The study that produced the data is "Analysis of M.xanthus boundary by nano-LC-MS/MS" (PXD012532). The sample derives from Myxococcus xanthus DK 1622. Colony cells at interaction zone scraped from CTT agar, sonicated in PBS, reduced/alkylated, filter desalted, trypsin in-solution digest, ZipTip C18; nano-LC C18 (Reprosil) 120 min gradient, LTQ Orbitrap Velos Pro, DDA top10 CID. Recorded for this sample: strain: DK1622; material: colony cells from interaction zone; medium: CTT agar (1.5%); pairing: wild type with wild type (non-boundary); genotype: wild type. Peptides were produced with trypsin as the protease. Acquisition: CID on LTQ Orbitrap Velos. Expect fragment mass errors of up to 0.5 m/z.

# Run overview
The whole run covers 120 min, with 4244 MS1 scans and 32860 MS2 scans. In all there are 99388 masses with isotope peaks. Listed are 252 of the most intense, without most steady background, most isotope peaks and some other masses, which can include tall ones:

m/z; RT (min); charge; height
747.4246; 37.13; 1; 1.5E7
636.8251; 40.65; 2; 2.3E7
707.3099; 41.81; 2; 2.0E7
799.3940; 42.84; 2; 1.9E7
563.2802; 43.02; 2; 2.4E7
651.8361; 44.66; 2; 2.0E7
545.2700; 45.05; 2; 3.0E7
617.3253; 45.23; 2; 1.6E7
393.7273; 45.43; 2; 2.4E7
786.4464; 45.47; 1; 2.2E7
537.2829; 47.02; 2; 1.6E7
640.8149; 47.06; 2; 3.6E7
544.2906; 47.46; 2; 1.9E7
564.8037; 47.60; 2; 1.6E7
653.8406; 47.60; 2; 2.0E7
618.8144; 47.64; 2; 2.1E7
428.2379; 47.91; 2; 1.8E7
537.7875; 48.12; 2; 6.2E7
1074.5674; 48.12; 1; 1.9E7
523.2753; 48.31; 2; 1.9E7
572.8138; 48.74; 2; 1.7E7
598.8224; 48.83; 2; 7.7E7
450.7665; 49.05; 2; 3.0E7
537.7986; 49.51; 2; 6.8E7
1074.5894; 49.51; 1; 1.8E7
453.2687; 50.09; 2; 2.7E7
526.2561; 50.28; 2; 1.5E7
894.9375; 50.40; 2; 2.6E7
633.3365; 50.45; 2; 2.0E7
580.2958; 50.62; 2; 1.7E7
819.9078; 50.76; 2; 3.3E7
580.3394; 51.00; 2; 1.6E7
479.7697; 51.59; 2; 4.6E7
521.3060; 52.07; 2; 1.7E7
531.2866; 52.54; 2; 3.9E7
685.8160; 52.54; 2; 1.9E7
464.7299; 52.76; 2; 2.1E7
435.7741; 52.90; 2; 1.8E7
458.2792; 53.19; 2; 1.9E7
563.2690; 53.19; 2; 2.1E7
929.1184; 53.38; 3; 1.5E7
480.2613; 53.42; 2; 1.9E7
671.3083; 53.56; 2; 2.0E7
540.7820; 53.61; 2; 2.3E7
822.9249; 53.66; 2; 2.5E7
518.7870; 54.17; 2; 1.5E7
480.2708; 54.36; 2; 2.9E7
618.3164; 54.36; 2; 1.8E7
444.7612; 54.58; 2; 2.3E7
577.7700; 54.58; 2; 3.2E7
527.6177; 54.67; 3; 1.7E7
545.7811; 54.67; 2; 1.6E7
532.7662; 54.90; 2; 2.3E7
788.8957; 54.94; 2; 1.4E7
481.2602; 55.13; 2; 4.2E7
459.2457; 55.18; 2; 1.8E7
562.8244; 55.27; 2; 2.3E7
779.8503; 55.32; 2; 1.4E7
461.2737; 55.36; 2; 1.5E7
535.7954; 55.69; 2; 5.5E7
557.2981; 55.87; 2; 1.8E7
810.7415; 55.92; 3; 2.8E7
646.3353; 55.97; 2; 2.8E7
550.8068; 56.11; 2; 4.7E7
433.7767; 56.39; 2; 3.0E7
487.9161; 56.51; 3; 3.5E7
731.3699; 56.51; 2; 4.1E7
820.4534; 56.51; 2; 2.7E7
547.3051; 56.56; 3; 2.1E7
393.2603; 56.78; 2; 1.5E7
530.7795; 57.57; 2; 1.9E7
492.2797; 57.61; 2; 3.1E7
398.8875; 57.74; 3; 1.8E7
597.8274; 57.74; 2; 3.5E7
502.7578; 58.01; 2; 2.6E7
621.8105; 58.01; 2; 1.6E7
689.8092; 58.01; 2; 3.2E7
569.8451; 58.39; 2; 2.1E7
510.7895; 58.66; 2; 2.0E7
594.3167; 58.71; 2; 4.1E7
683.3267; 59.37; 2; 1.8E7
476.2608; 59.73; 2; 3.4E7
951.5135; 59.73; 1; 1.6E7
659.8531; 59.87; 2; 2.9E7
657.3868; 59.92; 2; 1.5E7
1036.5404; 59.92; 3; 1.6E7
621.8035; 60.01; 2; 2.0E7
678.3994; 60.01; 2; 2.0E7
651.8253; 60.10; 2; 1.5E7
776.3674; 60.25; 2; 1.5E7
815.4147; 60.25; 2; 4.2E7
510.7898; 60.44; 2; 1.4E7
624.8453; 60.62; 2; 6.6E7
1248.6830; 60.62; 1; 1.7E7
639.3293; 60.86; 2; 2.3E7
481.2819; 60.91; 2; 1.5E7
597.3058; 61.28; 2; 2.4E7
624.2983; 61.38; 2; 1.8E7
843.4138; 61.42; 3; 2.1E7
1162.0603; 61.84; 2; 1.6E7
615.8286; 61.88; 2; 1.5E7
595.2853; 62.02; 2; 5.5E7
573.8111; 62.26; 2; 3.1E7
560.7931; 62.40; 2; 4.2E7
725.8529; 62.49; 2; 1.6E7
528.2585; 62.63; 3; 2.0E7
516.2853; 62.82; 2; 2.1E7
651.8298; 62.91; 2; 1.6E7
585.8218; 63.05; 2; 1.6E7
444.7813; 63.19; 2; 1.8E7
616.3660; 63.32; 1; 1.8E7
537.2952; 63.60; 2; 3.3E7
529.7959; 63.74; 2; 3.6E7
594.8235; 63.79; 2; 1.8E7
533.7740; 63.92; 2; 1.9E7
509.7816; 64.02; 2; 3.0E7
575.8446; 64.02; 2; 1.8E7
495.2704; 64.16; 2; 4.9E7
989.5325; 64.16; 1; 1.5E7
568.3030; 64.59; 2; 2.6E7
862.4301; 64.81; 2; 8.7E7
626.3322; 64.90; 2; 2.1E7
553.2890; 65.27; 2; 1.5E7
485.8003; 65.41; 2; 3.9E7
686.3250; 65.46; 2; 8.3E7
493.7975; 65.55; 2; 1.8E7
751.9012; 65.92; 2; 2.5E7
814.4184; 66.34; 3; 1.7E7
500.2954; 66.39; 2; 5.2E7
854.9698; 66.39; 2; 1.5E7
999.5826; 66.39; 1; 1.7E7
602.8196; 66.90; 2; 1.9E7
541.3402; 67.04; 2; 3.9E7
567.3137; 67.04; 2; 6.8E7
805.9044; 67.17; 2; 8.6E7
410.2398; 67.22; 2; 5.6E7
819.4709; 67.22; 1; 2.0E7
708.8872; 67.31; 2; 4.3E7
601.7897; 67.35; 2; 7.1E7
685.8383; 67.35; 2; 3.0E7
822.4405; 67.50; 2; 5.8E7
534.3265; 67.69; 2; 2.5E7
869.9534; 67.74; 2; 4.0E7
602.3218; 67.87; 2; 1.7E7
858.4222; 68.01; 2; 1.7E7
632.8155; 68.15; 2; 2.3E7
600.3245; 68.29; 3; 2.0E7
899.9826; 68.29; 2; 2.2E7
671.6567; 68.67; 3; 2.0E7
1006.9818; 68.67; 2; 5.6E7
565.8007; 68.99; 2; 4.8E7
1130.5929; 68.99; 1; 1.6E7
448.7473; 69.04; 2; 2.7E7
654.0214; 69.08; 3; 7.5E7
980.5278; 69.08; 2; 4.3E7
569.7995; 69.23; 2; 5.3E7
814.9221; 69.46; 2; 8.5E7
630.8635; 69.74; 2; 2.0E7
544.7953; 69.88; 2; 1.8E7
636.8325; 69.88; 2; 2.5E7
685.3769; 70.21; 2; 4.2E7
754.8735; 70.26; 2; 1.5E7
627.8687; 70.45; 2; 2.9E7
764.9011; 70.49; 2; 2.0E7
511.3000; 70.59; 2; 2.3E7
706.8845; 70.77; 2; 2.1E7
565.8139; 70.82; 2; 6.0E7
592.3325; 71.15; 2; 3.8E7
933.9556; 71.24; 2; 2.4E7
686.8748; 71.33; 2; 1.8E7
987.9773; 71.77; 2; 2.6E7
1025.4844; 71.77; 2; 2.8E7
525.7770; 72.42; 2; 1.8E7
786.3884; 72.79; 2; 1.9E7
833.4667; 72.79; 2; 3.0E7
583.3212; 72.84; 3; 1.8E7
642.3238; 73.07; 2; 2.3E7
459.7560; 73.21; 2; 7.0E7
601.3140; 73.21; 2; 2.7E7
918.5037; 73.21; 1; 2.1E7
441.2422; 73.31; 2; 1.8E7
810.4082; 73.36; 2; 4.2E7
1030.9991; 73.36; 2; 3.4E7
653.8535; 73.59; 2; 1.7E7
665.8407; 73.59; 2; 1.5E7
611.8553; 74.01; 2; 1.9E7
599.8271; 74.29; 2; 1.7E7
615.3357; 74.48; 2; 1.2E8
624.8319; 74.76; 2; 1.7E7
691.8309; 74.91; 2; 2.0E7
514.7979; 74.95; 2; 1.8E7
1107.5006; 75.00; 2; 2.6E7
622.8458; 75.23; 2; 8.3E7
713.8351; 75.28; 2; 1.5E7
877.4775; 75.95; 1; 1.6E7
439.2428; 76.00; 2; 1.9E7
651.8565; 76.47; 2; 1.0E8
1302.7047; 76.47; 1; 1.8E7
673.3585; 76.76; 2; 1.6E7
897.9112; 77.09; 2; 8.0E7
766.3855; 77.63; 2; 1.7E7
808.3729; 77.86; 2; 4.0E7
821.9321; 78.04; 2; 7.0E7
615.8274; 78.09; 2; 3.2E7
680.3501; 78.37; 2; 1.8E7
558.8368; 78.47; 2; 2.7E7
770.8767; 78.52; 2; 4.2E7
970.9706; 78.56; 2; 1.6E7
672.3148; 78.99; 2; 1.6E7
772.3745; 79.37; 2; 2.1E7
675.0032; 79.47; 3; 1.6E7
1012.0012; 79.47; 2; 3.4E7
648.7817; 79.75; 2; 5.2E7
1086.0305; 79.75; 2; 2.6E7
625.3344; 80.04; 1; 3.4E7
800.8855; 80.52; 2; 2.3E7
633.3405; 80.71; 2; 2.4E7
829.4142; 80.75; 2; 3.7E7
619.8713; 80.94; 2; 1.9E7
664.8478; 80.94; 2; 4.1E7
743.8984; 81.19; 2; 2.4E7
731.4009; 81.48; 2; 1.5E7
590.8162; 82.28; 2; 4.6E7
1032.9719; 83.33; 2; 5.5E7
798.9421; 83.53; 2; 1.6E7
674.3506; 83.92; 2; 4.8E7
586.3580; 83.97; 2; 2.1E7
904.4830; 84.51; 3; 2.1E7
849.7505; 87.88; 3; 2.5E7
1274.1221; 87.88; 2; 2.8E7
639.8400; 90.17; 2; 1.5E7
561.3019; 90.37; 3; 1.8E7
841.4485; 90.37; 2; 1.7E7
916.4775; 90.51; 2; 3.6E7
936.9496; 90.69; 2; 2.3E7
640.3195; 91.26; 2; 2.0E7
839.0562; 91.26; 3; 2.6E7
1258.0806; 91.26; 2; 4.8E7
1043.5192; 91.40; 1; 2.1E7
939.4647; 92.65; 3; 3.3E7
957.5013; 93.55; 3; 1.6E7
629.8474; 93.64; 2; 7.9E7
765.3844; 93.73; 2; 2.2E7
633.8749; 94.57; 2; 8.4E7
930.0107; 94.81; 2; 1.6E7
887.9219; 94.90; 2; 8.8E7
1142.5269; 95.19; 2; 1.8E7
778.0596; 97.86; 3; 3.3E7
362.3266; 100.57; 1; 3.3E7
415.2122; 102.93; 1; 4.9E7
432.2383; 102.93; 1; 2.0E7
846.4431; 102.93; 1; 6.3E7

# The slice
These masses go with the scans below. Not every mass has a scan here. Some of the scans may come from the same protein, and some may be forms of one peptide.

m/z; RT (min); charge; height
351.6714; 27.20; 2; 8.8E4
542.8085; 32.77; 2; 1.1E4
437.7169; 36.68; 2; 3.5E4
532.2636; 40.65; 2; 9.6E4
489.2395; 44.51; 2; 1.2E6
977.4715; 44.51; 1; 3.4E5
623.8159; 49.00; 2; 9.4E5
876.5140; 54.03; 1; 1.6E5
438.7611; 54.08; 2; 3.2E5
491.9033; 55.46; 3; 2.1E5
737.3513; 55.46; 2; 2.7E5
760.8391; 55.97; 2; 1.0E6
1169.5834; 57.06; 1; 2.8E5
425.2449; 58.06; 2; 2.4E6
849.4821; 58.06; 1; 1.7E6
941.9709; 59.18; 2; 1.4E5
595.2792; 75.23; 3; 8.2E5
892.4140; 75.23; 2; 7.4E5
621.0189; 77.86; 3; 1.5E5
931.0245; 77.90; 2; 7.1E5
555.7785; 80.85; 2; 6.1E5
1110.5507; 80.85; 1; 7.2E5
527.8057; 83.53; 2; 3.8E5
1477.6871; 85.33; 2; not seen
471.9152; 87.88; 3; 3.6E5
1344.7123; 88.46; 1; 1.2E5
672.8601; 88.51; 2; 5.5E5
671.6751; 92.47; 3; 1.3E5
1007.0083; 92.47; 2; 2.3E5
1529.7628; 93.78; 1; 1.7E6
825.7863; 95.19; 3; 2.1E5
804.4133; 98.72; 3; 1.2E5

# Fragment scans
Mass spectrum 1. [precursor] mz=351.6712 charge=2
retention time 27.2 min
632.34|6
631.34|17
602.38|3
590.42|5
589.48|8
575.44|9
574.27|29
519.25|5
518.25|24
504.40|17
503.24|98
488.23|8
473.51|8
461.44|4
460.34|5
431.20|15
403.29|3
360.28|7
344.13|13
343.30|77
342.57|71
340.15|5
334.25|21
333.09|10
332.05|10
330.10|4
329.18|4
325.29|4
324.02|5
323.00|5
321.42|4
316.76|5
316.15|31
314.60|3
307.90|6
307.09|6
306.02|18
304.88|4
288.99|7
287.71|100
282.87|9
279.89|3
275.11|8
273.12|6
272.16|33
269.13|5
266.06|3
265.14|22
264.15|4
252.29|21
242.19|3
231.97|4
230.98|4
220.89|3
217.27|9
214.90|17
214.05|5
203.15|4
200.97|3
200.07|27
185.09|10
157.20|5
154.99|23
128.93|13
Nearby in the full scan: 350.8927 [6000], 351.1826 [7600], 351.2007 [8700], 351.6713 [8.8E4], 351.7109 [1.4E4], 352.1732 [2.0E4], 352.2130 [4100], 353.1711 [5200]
Sequence: AGAC[Carbamidomethyl]APR
Posterior probability: 0.99
Source protein: ATP synthase subunit a (atpB, Q1DFA0)
Assignments:
- b2, 128.93
- b3, 200.07
- y4++, 252.29
- y2, 272.16
- y5++, 287.71
- y6++, 316.15
- p-H2O++, 342.57
- b4, 360.28
- b5, 431.20
- y4, 503.24
- y4 iso1, 504.40
- y5, 574.27
- y5 iso1, 575.44
- y6, 631.34
- y6 iso1, 632.34

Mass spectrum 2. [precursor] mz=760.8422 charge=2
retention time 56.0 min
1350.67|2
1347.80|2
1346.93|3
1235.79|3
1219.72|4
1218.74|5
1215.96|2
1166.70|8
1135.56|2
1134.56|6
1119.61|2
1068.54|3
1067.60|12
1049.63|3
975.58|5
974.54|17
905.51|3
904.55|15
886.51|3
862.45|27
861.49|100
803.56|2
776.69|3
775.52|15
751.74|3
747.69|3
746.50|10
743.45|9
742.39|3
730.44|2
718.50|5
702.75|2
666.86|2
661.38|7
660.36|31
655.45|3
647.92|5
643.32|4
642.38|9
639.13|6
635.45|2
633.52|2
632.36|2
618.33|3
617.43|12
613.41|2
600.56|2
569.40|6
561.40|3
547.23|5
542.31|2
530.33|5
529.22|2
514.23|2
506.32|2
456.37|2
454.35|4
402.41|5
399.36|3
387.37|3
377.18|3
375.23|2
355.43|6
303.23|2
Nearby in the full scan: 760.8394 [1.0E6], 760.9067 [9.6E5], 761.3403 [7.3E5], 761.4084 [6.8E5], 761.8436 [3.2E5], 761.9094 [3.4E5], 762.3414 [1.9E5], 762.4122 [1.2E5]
Sequence: VADTC[Carbamidomethyl]IPEEEAMR
Posterior probability: 0.99
Source protein: Deoxyhypusine synthase family protein (MXAN_2140, Q1DAG0)
Assignments:
- y3, 377.18
- b4, 387.37
- y4, 506.32
- b5-H2O, 529.22
- b5, 547.23
- y5-H2O, 617.43
- a6, 632.36
- b6-H2O, 642.38
- b6-H2O iso1, 643.32
- b6, 660.36
- b6 iso1, 661.38
- y6-H2O, 746.50
- y6-H2O iso1, 747.69
- y7, 861.49
- y7 iso1, 862.45
- b8, 886.51
- y8, 974.54
- y8 iso1, 975.58
- y9, 1134.56
- y9 iso1, 1135.56
- y11, 1350.67

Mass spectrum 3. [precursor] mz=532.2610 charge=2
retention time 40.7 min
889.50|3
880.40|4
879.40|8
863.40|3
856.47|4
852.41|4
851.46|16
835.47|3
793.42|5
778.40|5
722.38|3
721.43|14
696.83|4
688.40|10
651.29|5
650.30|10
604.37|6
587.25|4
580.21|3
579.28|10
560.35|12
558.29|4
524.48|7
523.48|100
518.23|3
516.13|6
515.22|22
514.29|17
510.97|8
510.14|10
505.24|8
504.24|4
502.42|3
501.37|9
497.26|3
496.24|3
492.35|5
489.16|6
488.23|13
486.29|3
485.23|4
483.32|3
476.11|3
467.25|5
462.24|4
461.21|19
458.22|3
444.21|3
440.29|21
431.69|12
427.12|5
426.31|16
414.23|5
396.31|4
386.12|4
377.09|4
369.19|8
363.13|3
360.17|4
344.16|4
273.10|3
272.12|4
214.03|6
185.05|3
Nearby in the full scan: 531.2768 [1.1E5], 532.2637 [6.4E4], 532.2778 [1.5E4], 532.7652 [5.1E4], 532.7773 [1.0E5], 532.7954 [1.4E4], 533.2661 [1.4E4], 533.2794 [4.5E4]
Sequence: LATGAASEMGR
Posterior probability: 0.99
Source protein: Membrane protein (MXAN_0775, Q1DE82)
Assignments:
- b2, 185.05
- y3, 363.13
- b5-H2O, 396.31
- b5, 414.23
- y9++, 440.29
- b6-H2O, 467.25
- b6, 485.23
- y4, 492.35
- p-H2O++, 523.48
- y5, 579.28
- y5 iso1, 580.21
- y6, 650.30
- y6 iso1, 651.29
- y7, 721.43
- y7 iso1, 722.38
- y8, 778.40
- y9, 879.40
- y9 iso1, 880.40
- b10, 889.50

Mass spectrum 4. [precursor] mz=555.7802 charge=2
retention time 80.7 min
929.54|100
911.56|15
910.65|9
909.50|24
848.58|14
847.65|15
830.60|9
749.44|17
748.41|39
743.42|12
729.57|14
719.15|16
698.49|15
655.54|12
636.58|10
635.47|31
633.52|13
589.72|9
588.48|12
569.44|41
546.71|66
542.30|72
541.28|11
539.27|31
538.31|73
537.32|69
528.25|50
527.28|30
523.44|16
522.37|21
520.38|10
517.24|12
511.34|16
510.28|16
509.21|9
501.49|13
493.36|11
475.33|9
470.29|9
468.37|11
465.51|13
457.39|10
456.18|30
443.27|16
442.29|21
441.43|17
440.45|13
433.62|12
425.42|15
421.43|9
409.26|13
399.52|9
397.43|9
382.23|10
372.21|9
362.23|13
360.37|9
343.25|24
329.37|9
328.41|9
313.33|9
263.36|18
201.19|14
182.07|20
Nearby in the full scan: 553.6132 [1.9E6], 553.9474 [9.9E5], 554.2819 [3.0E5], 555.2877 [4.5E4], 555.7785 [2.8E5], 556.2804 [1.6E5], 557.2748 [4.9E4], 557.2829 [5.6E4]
Sequence: VGGELLC[Carbamidomethyl]TVY
Posterior probability: 0.99
Source protein: Small ribosomal subunit protein uS8 (rpsH, Q1D761)
Assignments:
- y1, 182.07
- b4, 343.25
- y3, 382.23
- b5, 456.18
- y4, 542.30
- p-H2O++, 546.71
- b6, 569.44
- b9-H2O, 911.56
- b9, 929.54

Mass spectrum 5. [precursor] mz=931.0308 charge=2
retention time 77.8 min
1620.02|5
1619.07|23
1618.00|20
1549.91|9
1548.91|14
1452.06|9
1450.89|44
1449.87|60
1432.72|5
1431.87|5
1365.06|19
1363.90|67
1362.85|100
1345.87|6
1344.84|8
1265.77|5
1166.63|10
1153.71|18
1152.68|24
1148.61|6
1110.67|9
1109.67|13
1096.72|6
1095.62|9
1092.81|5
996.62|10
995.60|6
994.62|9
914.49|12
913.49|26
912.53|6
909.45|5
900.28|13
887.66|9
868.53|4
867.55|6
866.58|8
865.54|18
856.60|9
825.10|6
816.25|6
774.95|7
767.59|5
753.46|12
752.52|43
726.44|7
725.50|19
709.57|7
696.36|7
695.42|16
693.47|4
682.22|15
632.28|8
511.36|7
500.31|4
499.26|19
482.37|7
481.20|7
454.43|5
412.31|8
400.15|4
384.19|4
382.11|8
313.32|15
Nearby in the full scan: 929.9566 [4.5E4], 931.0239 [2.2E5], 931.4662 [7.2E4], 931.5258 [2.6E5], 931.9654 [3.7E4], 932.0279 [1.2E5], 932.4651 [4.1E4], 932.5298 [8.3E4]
Sequence: VNVVSPLGTELGPSGPIPK
Posterior probability: 0.99
Source protein: Lipoprotein releasing system, transmembrane protein, LolC/E family (MXAN_4730, Q1D381)
Assignments:
- b3, 313.32
- a4, 384.19
- b4, 412.31
- y4, 454.43
- b5-H2O, 481.20
- b5, 499.26
- b5 iso1, 500.31
- y5, 511.36
- y14++, 682.22
- y7, 695.42
- y7 iso1, 696.36
- b7, 709.57
- y15++, 725.50
- y8, 752.52
- y8 iso1, 753.46
- y16++, 774.95
- y9, 865.54
- y9 iso1, 866.58
- b9, 867.55
- b9 iso1, 868.53
- y10, 994.62
- y10 iso1, 995.60
- b10, 996.62
- y11, 1095.62
- y11 iso1, 1096.72
- b11, 1109.67
- b11 iso1, 1110.67
- b12-H2O, 1148.61
- y12, 1152.68
- y12 iso1, 1153.71
- b12, 1166.63
- y13, 1265.77
- y14-H2O, 1344.84
- y14, 1362.85
- y14 iso1, 1363.90
- y15-H2O, 1431.87
- y15-H2O iso1, 1432.72
- y15, 1449.87
- y15 iso1, 1450.89
- y16, 1548.91
- y16 iso1, 1549.91
- b17, 1618.00
- b17 iso1, 1619.07

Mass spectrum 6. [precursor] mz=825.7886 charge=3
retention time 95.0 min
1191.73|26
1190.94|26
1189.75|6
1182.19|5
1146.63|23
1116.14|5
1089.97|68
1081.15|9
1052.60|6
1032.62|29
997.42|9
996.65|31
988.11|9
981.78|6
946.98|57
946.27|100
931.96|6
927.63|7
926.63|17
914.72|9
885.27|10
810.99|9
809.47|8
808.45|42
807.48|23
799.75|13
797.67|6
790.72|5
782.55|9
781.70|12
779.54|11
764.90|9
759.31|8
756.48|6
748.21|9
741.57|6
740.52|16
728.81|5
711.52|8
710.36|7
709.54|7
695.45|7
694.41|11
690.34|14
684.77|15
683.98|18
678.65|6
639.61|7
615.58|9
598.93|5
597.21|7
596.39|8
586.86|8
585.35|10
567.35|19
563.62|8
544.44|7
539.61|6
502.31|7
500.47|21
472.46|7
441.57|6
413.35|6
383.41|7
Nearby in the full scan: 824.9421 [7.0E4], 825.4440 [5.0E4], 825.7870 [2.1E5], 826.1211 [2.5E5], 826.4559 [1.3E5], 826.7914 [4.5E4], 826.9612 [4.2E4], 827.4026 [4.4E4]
Sequence: LALDATPEGLDRPLVDALLEPTR
Posterior probability: 0.99
Source protein: Phosphoribosylformylglycinamidine cyclo-ligase (purM, Q1D8V5)
Assignments:
- b4, 413.35
- y4, 502.31
- b6-H2O, 567.35
- b6, 585.35
- y5, 615.58
- y12++, 690.34
- y6-H2O, 710.36
- y13++, 748.21
- b15++, 781.70
- y8, 914.72
- y17++, 946.27
- y18++, 996.65
- y20++, 1089.97

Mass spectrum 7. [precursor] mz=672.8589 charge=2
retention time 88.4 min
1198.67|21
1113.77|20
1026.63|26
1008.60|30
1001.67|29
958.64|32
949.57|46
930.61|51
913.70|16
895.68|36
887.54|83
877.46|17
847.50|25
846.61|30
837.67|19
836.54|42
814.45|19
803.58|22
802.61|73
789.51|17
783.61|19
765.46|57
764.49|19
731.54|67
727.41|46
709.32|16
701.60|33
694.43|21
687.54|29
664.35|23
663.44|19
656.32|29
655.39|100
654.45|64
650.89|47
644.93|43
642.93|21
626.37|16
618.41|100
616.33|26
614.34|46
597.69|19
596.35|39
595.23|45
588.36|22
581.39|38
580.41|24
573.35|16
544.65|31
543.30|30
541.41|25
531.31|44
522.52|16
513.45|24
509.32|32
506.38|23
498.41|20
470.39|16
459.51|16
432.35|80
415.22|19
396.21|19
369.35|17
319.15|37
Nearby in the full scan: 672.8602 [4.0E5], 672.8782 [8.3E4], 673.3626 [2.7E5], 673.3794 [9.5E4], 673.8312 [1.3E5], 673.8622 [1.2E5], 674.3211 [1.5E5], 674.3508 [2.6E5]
Sequence: EDVAQALSVLSGR
Posterior probability: 0.99
Source protein: Phosphoribosylformylglycinamidine cyclo-ligase (purM, Q1D8V5)
Assignments:
- y3, 319.15
- b4, 415.22
- y4, 432.35
- y5, 531.31
- b5, 543.30
- b6, 614.34
- y6, 618.41
- b7-H2O, 709.32
- b7, 727.41
- y7, 731.54
- y8, 802.61
- y8 iso1, 803.58
- b8, 814.45
- y9, 930.61
- y10, 1001.67
- b10-H2O, 1008.60
- b10, 1026.63
- b11, 1113.77
- y12-NH3, 1198.67

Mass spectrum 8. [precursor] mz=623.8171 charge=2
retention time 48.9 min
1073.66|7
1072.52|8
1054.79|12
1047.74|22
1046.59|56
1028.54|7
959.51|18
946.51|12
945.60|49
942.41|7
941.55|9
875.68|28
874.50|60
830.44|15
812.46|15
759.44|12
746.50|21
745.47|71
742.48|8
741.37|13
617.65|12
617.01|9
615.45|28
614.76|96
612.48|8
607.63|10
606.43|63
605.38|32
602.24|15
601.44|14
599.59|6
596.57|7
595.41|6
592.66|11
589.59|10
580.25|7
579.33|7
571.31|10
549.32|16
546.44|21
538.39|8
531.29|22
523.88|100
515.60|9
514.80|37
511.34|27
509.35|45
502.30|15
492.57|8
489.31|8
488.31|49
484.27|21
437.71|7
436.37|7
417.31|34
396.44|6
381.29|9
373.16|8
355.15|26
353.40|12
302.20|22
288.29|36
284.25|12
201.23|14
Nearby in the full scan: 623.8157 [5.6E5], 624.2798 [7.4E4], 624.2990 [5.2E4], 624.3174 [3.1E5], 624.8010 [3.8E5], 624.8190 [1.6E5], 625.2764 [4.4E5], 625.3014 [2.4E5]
Sequence: SLTAEQEAELR
Posterior probability: 0.99
Source protein: Deoxyhypusine synthase family protein (MXAN_2140, Q1DAG0)
Assignments:
- b2, 201.23
- b3-H2O, 284.25
- y2, 288.29
- b3, 302.20
- b4 or y6++, 373.16
- y3, 417.31
- y7++, 437.71
- b5-H2O, 484.27
- y4, 488.31
- y4 iso1, 489.31
- b5, 502.30
- y9++, 523.88
- y10++, 580.25
- p-H2O++, 614.76
- b7-H2O, 741.37
- y6, 745.47
- y6 iso1, 746.50
- b7, 759.44
- b8-H2O, 812.46
- b8, 830.44
- y7, 874.50
- y7 iso1, 875.68
- b9-H2O, 941.55
- y8, 945.60
- y8 iso1, 946.51
- b9, 959.51
- y9-H2O, 1028.54
- y9, 1046.59
- y9 iso1, 1047.74
- b10, 1072.52

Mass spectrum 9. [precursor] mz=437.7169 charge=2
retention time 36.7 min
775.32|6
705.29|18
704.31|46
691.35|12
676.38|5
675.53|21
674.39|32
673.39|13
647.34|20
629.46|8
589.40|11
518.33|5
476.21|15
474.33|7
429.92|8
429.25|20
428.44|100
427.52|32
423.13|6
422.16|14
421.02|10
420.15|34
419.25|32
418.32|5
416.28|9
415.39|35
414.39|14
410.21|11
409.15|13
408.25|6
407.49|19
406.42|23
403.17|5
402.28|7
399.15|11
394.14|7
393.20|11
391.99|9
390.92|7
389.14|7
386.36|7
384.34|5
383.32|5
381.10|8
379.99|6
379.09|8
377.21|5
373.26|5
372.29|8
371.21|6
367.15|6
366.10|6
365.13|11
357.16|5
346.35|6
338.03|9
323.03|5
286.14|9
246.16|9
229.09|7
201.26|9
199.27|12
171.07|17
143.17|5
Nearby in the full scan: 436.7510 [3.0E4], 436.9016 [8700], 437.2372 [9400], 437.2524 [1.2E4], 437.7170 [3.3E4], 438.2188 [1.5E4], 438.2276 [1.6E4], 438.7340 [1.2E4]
Sequence: VADIDDAR
Posterior probability: 0.98
Source protein: Lipoprotein releasing system, transmembrane protein, LolC/E family (MXAN_4730, Q1D381)
Assignments:
- a2, 143.17
- b2, 171.07
- y2-NH3, 229.09
- y2, 246.16
- b3, 286.14
- a4, 371.21
- b4, 399.15
- p-H2O++, 428.44
- y4, 476.21
- y5, 589.40
- y6, 704.31
- y6 iso1, 705.29
- y7, 775.32

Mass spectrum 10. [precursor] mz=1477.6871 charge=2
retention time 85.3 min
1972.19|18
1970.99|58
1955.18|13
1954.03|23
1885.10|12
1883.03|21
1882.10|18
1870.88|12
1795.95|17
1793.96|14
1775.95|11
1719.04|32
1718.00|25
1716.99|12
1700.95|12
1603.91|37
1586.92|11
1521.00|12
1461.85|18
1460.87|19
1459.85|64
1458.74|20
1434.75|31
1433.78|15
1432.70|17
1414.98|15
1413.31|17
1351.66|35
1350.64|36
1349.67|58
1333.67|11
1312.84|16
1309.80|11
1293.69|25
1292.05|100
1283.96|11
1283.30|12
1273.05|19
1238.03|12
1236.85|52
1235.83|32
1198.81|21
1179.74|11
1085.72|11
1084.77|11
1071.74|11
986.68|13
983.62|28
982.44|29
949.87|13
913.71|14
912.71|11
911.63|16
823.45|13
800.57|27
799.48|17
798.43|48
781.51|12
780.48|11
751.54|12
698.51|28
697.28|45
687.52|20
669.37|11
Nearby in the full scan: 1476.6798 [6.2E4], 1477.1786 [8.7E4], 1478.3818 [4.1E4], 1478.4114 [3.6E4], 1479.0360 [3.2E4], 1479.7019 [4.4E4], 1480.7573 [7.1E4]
Sequence: AAIDPDNVFGASNC[Carbamidomethyl]GIN[Deamidated]GPVALTPDEEAH picked at isotope +2
Posterior probability: 0.70
Other candidates: AAIDPDN[Deamidated]VFGASNC[Carbamidomethyl]GINGPVALTPDEEAH picked at isotope +2 (prob. 0.05)
Source protein: Oxidase, FAD binding (MXAN_1676, Q1DBP5), if the peptide is right
Assignments (top candidate):
- a7, 669.37
- y6 or b7, 697.28
- y7-H2O, 780.48
- y7, 798.43
- y7 iso1, 799.48
- y8, 911.63
- y8 iso1, 912.71
- y9, 982.44
- b11, 1071.74
- y12, 1235.83
- y25++, 1292.05
- y13-NH3, 1333.67
- b14, 1432.70
- b14 iso1, 1433.78
- y15, 1521.00
- b17-NH3, 1700.95
- b17, 1718.00
- b17 iso1, 1719.04
- y18, 1882.10
- y18 iso1, 1883.03
- b20-NH3, 1954.03
- b20-NH3 iso1, 1955.18
- b20, 1970.99

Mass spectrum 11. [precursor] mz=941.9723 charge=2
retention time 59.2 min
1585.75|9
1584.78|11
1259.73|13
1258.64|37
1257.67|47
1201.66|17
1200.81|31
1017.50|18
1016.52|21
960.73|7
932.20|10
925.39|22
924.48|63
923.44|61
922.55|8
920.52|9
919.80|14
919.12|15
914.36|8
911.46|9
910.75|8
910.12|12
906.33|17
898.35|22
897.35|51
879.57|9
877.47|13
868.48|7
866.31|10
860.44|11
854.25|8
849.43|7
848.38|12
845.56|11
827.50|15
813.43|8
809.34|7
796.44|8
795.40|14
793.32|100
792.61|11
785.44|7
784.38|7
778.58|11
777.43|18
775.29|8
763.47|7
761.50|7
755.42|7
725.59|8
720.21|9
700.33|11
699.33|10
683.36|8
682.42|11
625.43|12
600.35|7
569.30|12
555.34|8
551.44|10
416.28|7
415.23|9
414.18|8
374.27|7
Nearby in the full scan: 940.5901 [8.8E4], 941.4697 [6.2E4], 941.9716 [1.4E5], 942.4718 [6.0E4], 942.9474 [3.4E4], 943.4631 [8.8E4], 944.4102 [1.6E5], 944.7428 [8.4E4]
Sequence: APEPTEGPSPAAGATLYPR picked at isotope +1
Posterior probability: 0.99
Source protein: Lipoprotein releasing system, transmembrane protein, LolC/E family (MXAN_4730, Q1D381)
Assignments:
- b6, 625.43
- b7, 682.42
- y6, 720.21
- b8-H2O, 761.50
- y7, 777.43
- y7 iso1, 778.58
- y16++, 793.32
- y8 or b9-H2O, 848.38
- b9, 866.31
- y18++, 906.33
- y10 or b11-H2O, 1016.52
- y12, 1200.81
- y12 iso1, 1201.66
- y13, 1257.67
- y13 iso1, 1258.64
- y16, 1584.78
- y16 iso1, 1585.75

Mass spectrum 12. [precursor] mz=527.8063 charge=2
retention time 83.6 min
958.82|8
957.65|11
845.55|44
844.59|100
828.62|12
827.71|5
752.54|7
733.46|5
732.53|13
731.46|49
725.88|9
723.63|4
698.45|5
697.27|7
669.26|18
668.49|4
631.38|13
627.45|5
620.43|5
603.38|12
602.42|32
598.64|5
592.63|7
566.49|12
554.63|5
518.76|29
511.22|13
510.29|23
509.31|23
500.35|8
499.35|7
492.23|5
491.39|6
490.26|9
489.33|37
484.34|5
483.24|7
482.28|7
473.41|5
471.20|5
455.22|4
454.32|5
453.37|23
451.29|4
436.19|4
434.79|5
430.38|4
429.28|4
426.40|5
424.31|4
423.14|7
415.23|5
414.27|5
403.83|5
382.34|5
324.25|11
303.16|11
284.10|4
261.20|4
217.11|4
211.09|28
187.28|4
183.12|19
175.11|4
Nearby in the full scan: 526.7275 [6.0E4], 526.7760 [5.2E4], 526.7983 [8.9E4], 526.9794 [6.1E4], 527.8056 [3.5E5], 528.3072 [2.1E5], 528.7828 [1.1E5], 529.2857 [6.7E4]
Sequence: PLLELWQR
Posterior probability: 0.99
Source protein: Deoxyhypusine synthase family protein (MXAN_2140, Q1DAG0)
Assignments:
- y1, 175.11
- a2, 183.12
- b2, 211.09
- y2, 303.16
- b3, 324.25
- b4, 453.37
- b4 iso1, 454.32
- y3, 489.33
- y3 iso1, 490.26
- p-H2O++, 518.76
- b5, 566.49
- y4, 602.42
- y4 iso1, 603.38
- y5, 731.46
- y5 iso1, 732.53
- b6, 752.54
- y6, 844.59
- y6 iso1, 845.55
- y7, 957.65
- y7 iso1, 958.82

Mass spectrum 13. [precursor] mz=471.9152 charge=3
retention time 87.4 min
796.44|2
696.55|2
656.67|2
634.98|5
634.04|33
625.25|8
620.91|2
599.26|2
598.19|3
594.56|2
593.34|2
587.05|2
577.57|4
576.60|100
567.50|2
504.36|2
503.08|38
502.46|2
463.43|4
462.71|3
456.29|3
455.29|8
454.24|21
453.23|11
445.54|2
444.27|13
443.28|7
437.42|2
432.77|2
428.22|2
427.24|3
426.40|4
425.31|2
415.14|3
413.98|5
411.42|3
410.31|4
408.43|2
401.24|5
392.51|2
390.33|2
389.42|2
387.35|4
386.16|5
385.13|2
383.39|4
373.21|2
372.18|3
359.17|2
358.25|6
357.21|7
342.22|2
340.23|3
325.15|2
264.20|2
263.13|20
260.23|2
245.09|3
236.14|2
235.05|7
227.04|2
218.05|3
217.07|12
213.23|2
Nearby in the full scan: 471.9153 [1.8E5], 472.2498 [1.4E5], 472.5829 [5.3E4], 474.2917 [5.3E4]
Sequence: FDFPQWHVPLK
Posterior probability: 0.99
Source protein: ATP synthase subunit a (atpB, Q1DFA0)
Assignments:
- y2, 260.23
- b2, 263.13
- y3, 357.21
- b3, 410.31
- y7++, 454.24
- y8++, 503.08
- y9++, 576.60
- y5, 593.34
- y10++, 634.04

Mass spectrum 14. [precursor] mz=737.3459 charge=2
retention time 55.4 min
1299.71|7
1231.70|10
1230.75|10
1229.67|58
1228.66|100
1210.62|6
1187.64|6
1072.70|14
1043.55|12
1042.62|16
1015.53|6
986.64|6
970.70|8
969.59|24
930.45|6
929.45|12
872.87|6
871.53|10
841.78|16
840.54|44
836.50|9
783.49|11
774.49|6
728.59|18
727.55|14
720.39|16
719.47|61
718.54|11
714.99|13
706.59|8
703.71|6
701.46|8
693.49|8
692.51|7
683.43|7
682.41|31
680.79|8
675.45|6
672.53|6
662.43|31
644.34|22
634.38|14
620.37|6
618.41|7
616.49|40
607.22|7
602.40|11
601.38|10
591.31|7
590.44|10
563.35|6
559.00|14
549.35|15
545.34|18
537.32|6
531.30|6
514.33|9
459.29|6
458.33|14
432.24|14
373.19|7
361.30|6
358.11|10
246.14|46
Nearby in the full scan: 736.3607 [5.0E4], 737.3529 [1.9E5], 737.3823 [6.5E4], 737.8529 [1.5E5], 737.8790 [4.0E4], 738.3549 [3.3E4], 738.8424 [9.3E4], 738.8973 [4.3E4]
Sequence: LEDFEGTHIADAR
Posterior probability: 0.90
Source protein: DUF4442 domain-containing protein (MXAN_0867, Q1DDZ5)
Assignments:
- y2, 246.14
- b3, 358.11
- y3, 361.30
- y4, 432.24
- y5, 545.34
- y10++, 559.00
- y11++, 616.49
- b5, 634.38
- y12++, 680.79
- y6, 682.41
- y6 iso1, 683.43
- p-H2O++, 728.59
- b7-H2O, 774.49
- y7, 783.49
- y8, 840.54
- b8, 929.45
- b8 iso1, 930.45
- y9, 969.59
- y9 iso1, 970.70
- b9, 1042.62
- b9 iso1, 1043.55
- b11-H2O, 1210.62
- b11, 1228.66
- b11 iso1, 1229.67
- y11, 1231.70
- b12, 1299.71

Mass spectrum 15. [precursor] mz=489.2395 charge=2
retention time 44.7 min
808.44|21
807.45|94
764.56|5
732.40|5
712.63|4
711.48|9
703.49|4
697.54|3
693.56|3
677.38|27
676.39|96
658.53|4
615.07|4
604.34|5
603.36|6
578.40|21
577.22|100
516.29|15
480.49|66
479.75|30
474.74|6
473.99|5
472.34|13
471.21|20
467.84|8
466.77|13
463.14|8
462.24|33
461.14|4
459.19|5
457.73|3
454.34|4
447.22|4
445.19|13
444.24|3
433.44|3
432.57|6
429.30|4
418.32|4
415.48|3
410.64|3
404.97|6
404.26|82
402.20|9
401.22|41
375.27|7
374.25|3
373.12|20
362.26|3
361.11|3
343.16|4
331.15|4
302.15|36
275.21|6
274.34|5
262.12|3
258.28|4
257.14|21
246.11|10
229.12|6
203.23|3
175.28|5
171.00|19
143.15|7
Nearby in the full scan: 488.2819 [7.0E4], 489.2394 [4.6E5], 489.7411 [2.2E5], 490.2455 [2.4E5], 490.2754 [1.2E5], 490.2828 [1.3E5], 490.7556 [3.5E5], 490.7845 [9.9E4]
Sequence: GIMVDSEAR
Posterior probability: 0.99
Source protein: Small ribosomal subunit protein uS8 (rpsH, Q1D761)
Assignments:
- a2, 143.15
- b2, 171.00
- y2-NH3, 229.12
- y2, 246.11
- b3, 302.15
- y3, 375.27
- b4, 401.22
- b4 iso1, 402.20
- y7++, 404.26
- y4-H2O, 444.24
- y4-NH3, 445.19
- y4, 462.24
- y4 iso1, 463.14
- p-H2O++, 480.49
- b5, 516.29
- y5, 577.22
- y5 iso1, 578.40
- b6, 603.36
- y6, 676.39
- y6 iso1, 677.38
- b7, 732.40
- y7, 807.45
- y7 iso1, 808.44

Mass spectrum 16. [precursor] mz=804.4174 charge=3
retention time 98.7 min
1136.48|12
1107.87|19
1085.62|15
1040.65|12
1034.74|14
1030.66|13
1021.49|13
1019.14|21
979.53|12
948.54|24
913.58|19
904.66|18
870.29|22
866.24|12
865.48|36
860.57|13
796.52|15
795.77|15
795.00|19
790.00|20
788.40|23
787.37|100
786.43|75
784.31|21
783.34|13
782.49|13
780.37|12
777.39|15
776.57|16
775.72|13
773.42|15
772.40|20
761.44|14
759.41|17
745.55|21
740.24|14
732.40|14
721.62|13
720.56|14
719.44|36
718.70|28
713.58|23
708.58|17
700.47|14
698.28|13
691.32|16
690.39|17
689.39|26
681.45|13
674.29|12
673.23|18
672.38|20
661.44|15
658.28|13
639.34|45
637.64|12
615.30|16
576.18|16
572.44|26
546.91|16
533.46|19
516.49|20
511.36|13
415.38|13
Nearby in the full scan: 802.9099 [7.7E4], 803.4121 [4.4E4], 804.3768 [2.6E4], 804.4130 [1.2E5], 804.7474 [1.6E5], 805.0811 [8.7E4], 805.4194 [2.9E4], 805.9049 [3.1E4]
Sequence: no confident match

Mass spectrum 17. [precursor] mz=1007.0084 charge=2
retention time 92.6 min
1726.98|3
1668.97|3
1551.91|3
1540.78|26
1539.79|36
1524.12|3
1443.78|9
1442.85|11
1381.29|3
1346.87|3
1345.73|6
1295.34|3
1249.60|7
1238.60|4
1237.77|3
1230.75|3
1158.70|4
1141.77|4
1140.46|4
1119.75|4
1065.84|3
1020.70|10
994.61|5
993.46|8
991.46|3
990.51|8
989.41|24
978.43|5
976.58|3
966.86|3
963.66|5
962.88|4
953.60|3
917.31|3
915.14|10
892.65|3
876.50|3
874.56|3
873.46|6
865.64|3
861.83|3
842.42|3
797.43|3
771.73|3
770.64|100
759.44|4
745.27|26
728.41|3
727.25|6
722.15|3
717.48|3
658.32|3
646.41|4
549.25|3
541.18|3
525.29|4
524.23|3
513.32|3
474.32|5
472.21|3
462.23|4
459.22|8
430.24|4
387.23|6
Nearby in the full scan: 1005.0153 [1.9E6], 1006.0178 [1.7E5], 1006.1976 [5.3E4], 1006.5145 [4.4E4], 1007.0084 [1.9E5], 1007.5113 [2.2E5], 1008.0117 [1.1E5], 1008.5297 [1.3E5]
Sequence: AIC[Carbamidomethyl]EPPPEVFNTLDAALR
Posterior probability: 0.99
Source protein: DUF4442 domain-containing protein (MXAN_0867, Q1DDZ5)
Assignments:
- y4, 430.24
- b4, 474.32
- y6, 658.32
- y7, 759.44
- y14++, 770.64
- y8, 873.46
- y8 iso1, 874.56
- b8-H2O, 876.50
- y16++, 915.14
- b9, 993.46
- b9 iso1, 994.61
- y9, 1020.70
- y10, 1119.75
- b10, 1140.46
- y11-H2O, 1230.75
- y12, 1345.73
- y12 iso1, 1346.87
- y13, 1442.85
- y13 iso1, 1443.78
- y14, 1539.79
- y14 iso1, 1540.78
- y15, 1668.97

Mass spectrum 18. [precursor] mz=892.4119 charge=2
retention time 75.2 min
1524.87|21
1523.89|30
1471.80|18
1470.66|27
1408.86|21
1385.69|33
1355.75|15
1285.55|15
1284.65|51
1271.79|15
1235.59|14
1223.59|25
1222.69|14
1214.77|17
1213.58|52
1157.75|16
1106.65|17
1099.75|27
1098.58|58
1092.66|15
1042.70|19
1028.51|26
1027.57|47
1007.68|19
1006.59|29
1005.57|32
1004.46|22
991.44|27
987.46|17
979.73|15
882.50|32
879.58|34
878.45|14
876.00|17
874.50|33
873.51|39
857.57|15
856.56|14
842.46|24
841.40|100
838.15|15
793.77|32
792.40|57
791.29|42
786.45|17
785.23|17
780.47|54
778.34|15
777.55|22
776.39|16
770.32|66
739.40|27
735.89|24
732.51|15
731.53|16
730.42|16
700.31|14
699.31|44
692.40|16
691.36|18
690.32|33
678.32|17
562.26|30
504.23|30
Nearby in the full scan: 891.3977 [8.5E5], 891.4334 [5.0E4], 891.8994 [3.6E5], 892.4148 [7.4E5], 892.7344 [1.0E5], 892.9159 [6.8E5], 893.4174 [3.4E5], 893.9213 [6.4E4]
Sequence: TLVDAADAWAAHADDGGK
Posterior probability: 0.99
Source protein: Deoxyhypusine synthase family protein (MXAN_2140, Q1DAG0)
Assignments:
- y6, 562.26
- y14++, 678.32
- y7, 699.31
- y7 iso1, 700.31
- y15++, 735.89
- b8-H2O, 739.40
- y8, 770.32
- y9, 841.40
- y9 iso1, 842.46
- y10, 1027.57
- y10 iso1, 1028.51
- y11, 1098.58
- y11 iso1, 1099.75
- y12, 1213.58
- y12 iso1, 1214.77
- b12, 1222.69
- y13, 1284.65
- y13 iso1, 1285.55
- y14, 1355.75
- y15, 1470.66
- y15 iso1, 1471.80

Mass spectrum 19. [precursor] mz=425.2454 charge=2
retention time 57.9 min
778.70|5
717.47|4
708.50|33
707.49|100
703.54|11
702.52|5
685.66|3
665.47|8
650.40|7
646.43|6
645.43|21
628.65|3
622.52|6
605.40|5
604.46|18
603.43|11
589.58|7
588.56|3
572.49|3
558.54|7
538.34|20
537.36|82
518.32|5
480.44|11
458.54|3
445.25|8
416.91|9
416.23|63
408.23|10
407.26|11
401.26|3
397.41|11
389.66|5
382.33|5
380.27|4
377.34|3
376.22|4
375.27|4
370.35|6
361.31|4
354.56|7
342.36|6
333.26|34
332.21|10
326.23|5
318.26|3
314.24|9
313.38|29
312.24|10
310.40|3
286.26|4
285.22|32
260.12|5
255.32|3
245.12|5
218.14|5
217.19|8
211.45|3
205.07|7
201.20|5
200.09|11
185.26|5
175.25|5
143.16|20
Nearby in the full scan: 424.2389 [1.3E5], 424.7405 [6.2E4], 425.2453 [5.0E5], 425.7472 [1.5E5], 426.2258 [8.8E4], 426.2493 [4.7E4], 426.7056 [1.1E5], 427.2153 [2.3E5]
Sequence: AAGLGGYLK
Posterior probability: 0.99
Source protein: ATP synthase subunit a (atpB, Q1DFA0)
Assignments:
- b2, 143.16
- b3, 200.09
- y2, 260.12
- b4, 313.38
- b5, 370.35
- p-H2O++, 416.23
- y4, 480.44
- y5, 537.36
- y5 iso1, 538.34
- b7-H2O, 572.49
- y6, 650.40
- b8, 703.54
- y7, 707.49
- y7 iso1, 708.50

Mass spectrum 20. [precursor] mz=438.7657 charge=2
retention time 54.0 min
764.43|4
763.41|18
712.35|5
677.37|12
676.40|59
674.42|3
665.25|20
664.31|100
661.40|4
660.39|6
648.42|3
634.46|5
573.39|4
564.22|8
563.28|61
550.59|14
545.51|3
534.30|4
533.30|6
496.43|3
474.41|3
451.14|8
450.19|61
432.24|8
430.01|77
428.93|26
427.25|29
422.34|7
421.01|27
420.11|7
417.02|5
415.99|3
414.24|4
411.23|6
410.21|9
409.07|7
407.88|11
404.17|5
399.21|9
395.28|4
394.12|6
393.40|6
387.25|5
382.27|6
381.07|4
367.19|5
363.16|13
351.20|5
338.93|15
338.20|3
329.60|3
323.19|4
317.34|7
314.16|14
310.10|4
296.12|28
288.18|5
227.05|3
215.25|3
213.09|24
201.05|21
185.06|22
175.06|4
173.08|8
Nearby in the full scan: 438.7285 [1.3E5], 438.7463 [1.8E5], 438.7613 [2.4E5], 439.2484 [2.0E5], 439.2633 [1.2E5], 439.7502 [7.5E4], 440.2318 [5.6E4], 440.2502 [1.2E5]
Sequence: ISILSTSR
Posterior probability: 0.90
Source protein: Small ribosomal subunit protein uS8 (rpsH, Q1D761)
Assignments:
- a2, 173.08
- y1, 175.06
- b2, 201.05
- b3-H2O, 296.12
- b3, 314.16
- y6++, 338.93
- y3, 363.16
- b4, 427.25
- p-H2O++, 430.01
- y4-H2O, 432.24
- y4, 450.19
- y4 iso1, 451.14
- y5, 563.28
- y5 iso1, 564.22
- a7, 674.42
- y6, 676.40
- y6 iso1, 677.37
- y7, 763.41
- y7 iso1, 764.43

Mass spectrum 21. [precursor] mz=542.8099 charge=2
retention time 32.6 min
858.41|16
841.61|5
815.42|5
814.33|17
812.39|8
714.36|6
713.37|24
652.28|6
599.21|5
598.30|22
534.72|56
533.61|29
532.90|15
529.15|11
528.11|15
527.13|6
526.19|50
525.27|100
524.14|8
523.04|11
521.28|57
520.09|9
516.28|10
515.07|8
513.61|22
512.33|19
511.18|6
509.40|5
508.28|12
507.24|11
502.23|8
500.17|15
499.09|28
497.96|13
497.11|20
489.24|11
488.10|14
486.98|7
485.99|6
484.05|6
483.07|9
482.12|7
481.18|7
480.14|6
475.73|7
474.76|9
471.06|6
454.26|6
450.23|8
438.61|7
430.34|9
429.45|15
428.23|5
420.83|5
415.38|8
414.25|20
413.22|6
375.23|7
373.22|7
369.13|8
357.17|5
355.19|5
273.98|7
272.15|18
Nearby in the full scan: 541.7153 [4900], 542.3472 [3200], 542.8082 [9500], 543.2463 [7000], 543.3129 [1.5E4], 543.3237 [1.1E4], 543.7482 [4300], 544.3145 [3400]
Sequence: none found

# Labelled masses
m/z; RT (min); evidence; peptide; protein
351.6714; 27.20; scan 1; AGAC[Carbamidomethyl]APR; atpB
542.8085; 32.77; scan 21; not assigned; -
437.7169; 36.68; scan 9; VADIDDAR; Lipoprotein releasing system, transmembrane protein, LolC/E family (Q1D381)
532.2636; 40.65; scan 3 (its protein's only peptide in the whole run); LATGAASEMGR; Membrane protein (Q1DE82) (rests on one peptide)
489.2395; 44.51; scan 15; GIMVDSEAR; rpsH
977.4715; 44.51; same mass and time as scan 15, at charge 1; GIMVDSEAR; rpsH
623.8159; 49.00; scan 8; SLTAEQEAELR; Deoxyhypusine synthase family protein (Q1DAG0)
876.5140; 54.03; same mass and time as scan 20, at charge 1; ISILSTSR; rpsH
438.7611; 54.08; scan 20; ISILSTSR; rpsH
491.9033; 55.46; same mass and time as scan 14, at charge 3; LEDFEGTHIADAR; DUF4442 domain-containing protein (Q1DDZ5)
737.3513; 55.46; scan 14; LEDFEGTHIADAR; DUF4442 domain-containing protein (Q1DDZ5)
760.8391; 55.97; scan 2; VADTC[Carbamidomethyl]IPEEEAMR; Deoxyhypusine synthase family protein (Q1DAG0)
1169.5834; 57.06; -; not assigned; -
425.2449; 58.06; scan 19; AAGLGGYLK; atpB
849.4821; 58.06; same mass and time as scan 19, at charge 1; AAGLGGYLK; atpB
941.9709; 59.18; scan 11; APEPTEGPSPAAGATLYPR picked at isotope +1; Lipoprotein releasing system, transmembrane protein, LolC/E family (Q1D381)
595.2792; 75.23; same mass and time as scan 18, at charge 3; TLVDAADAWAAHADDGGK; Deoxyhypusine synthase family protein (Q1DAG0)
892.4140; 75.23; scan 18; TLVDAADAWAAHADDGGK; Deoxyhypusine synthase family protein (Q1DAG0)
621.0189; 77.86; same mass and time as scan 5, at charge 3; VNVVSPLGTELGPSGPIPK; Lipoprotein releasing system, transmembrane protein, LolC/E family (Q1D381)
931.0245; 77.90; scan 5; VNVVSPLGTELGPSGPIPK; Lipoprotein releasing system, transmembrane protein, LolC/E family (Q1D381)
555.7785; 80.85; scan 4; VGGELLC[Carbamidomethyl]TVY; rpsH
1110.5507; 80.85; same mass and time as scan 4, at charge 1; VGGELLC[Carbamidomethyl]TVY; rpsH
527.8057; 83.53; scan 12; PLLELWQR; Deoxyhypusine synthase family protein (Q1DAG0)
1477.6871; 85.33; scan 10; AAIDPDNVFGASNC[Carbamidomethyl]GIN[Deamidated]GPVALTPDEEAH picked at isotope +2 (uncertain); Oxidase, FAD binding (Q1DBP5), if the peptide is right
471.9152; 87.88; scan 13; FDFPQWHVPLK; atpB
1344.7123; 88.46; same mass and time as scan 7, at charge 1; EDVAQALSVLSGR; purM
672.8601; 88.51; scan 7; EDVAQALSVLSGR; purM
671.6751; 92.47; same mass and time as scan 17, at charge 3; AIC[Carbamidomethyl]EPPPEVFNTLDAALR; DUF4442 domain-containing protein (Q1DDZ5)
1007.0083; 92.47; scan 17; AIC[Carbamidomethyl]EPPPEVFNTLDAALR; DUF4442 domain-containing protein (Q1DDZ5)
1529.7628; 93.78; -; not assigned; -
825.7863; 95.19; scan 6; LALDATPEGLDRPLVDALLEPTR; purM
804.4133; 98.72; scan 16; not assigned; -

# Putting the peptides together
- Scans 1, 13 and 19: 3 peptides of ATP synthase subunit a (atpB, Q1DFA0). These scans cover residues 19-36 and 170-178 of its 303 residues.
- Scans 2, 8, 12 and 18: 4 peptides of Deoxyhypusine synthase family protein (MXAN_2140, Q1DAG0). These scans cover residues 20-37, 95-105, 112-124 and 129-136 of its 331 residues.
- Scans 4, 15 and 20: 3 peptides of Small ribosomal subunit protein uS8 (rpsH, Q1D761). These scans cover residues 109-125 and 129-138 of its 138 residues.
- Scans 5, 9 and 11: 3 peptides of Lipoprotein releasing system, transmembrane protein, LolC/E family (MXAN_4730, Q1D381). These scans cover residues 101-119, 548-566 and 611-618 of its 789 residues.
- Scans 6 and 7: 2 peptides of Phosphoribosylformylglycinamidine cyclo-ligase (purM, Q1D8V5). These scans cover residues 204-226 and 310-322 of its 345 residues.
- Scans 14 and 17: 2 peptides of DUF4442 domain-containing protein (MXAN_0867, Q1DDZ5). These scans cover residues 131-148 and 162-174 of its 182 residues.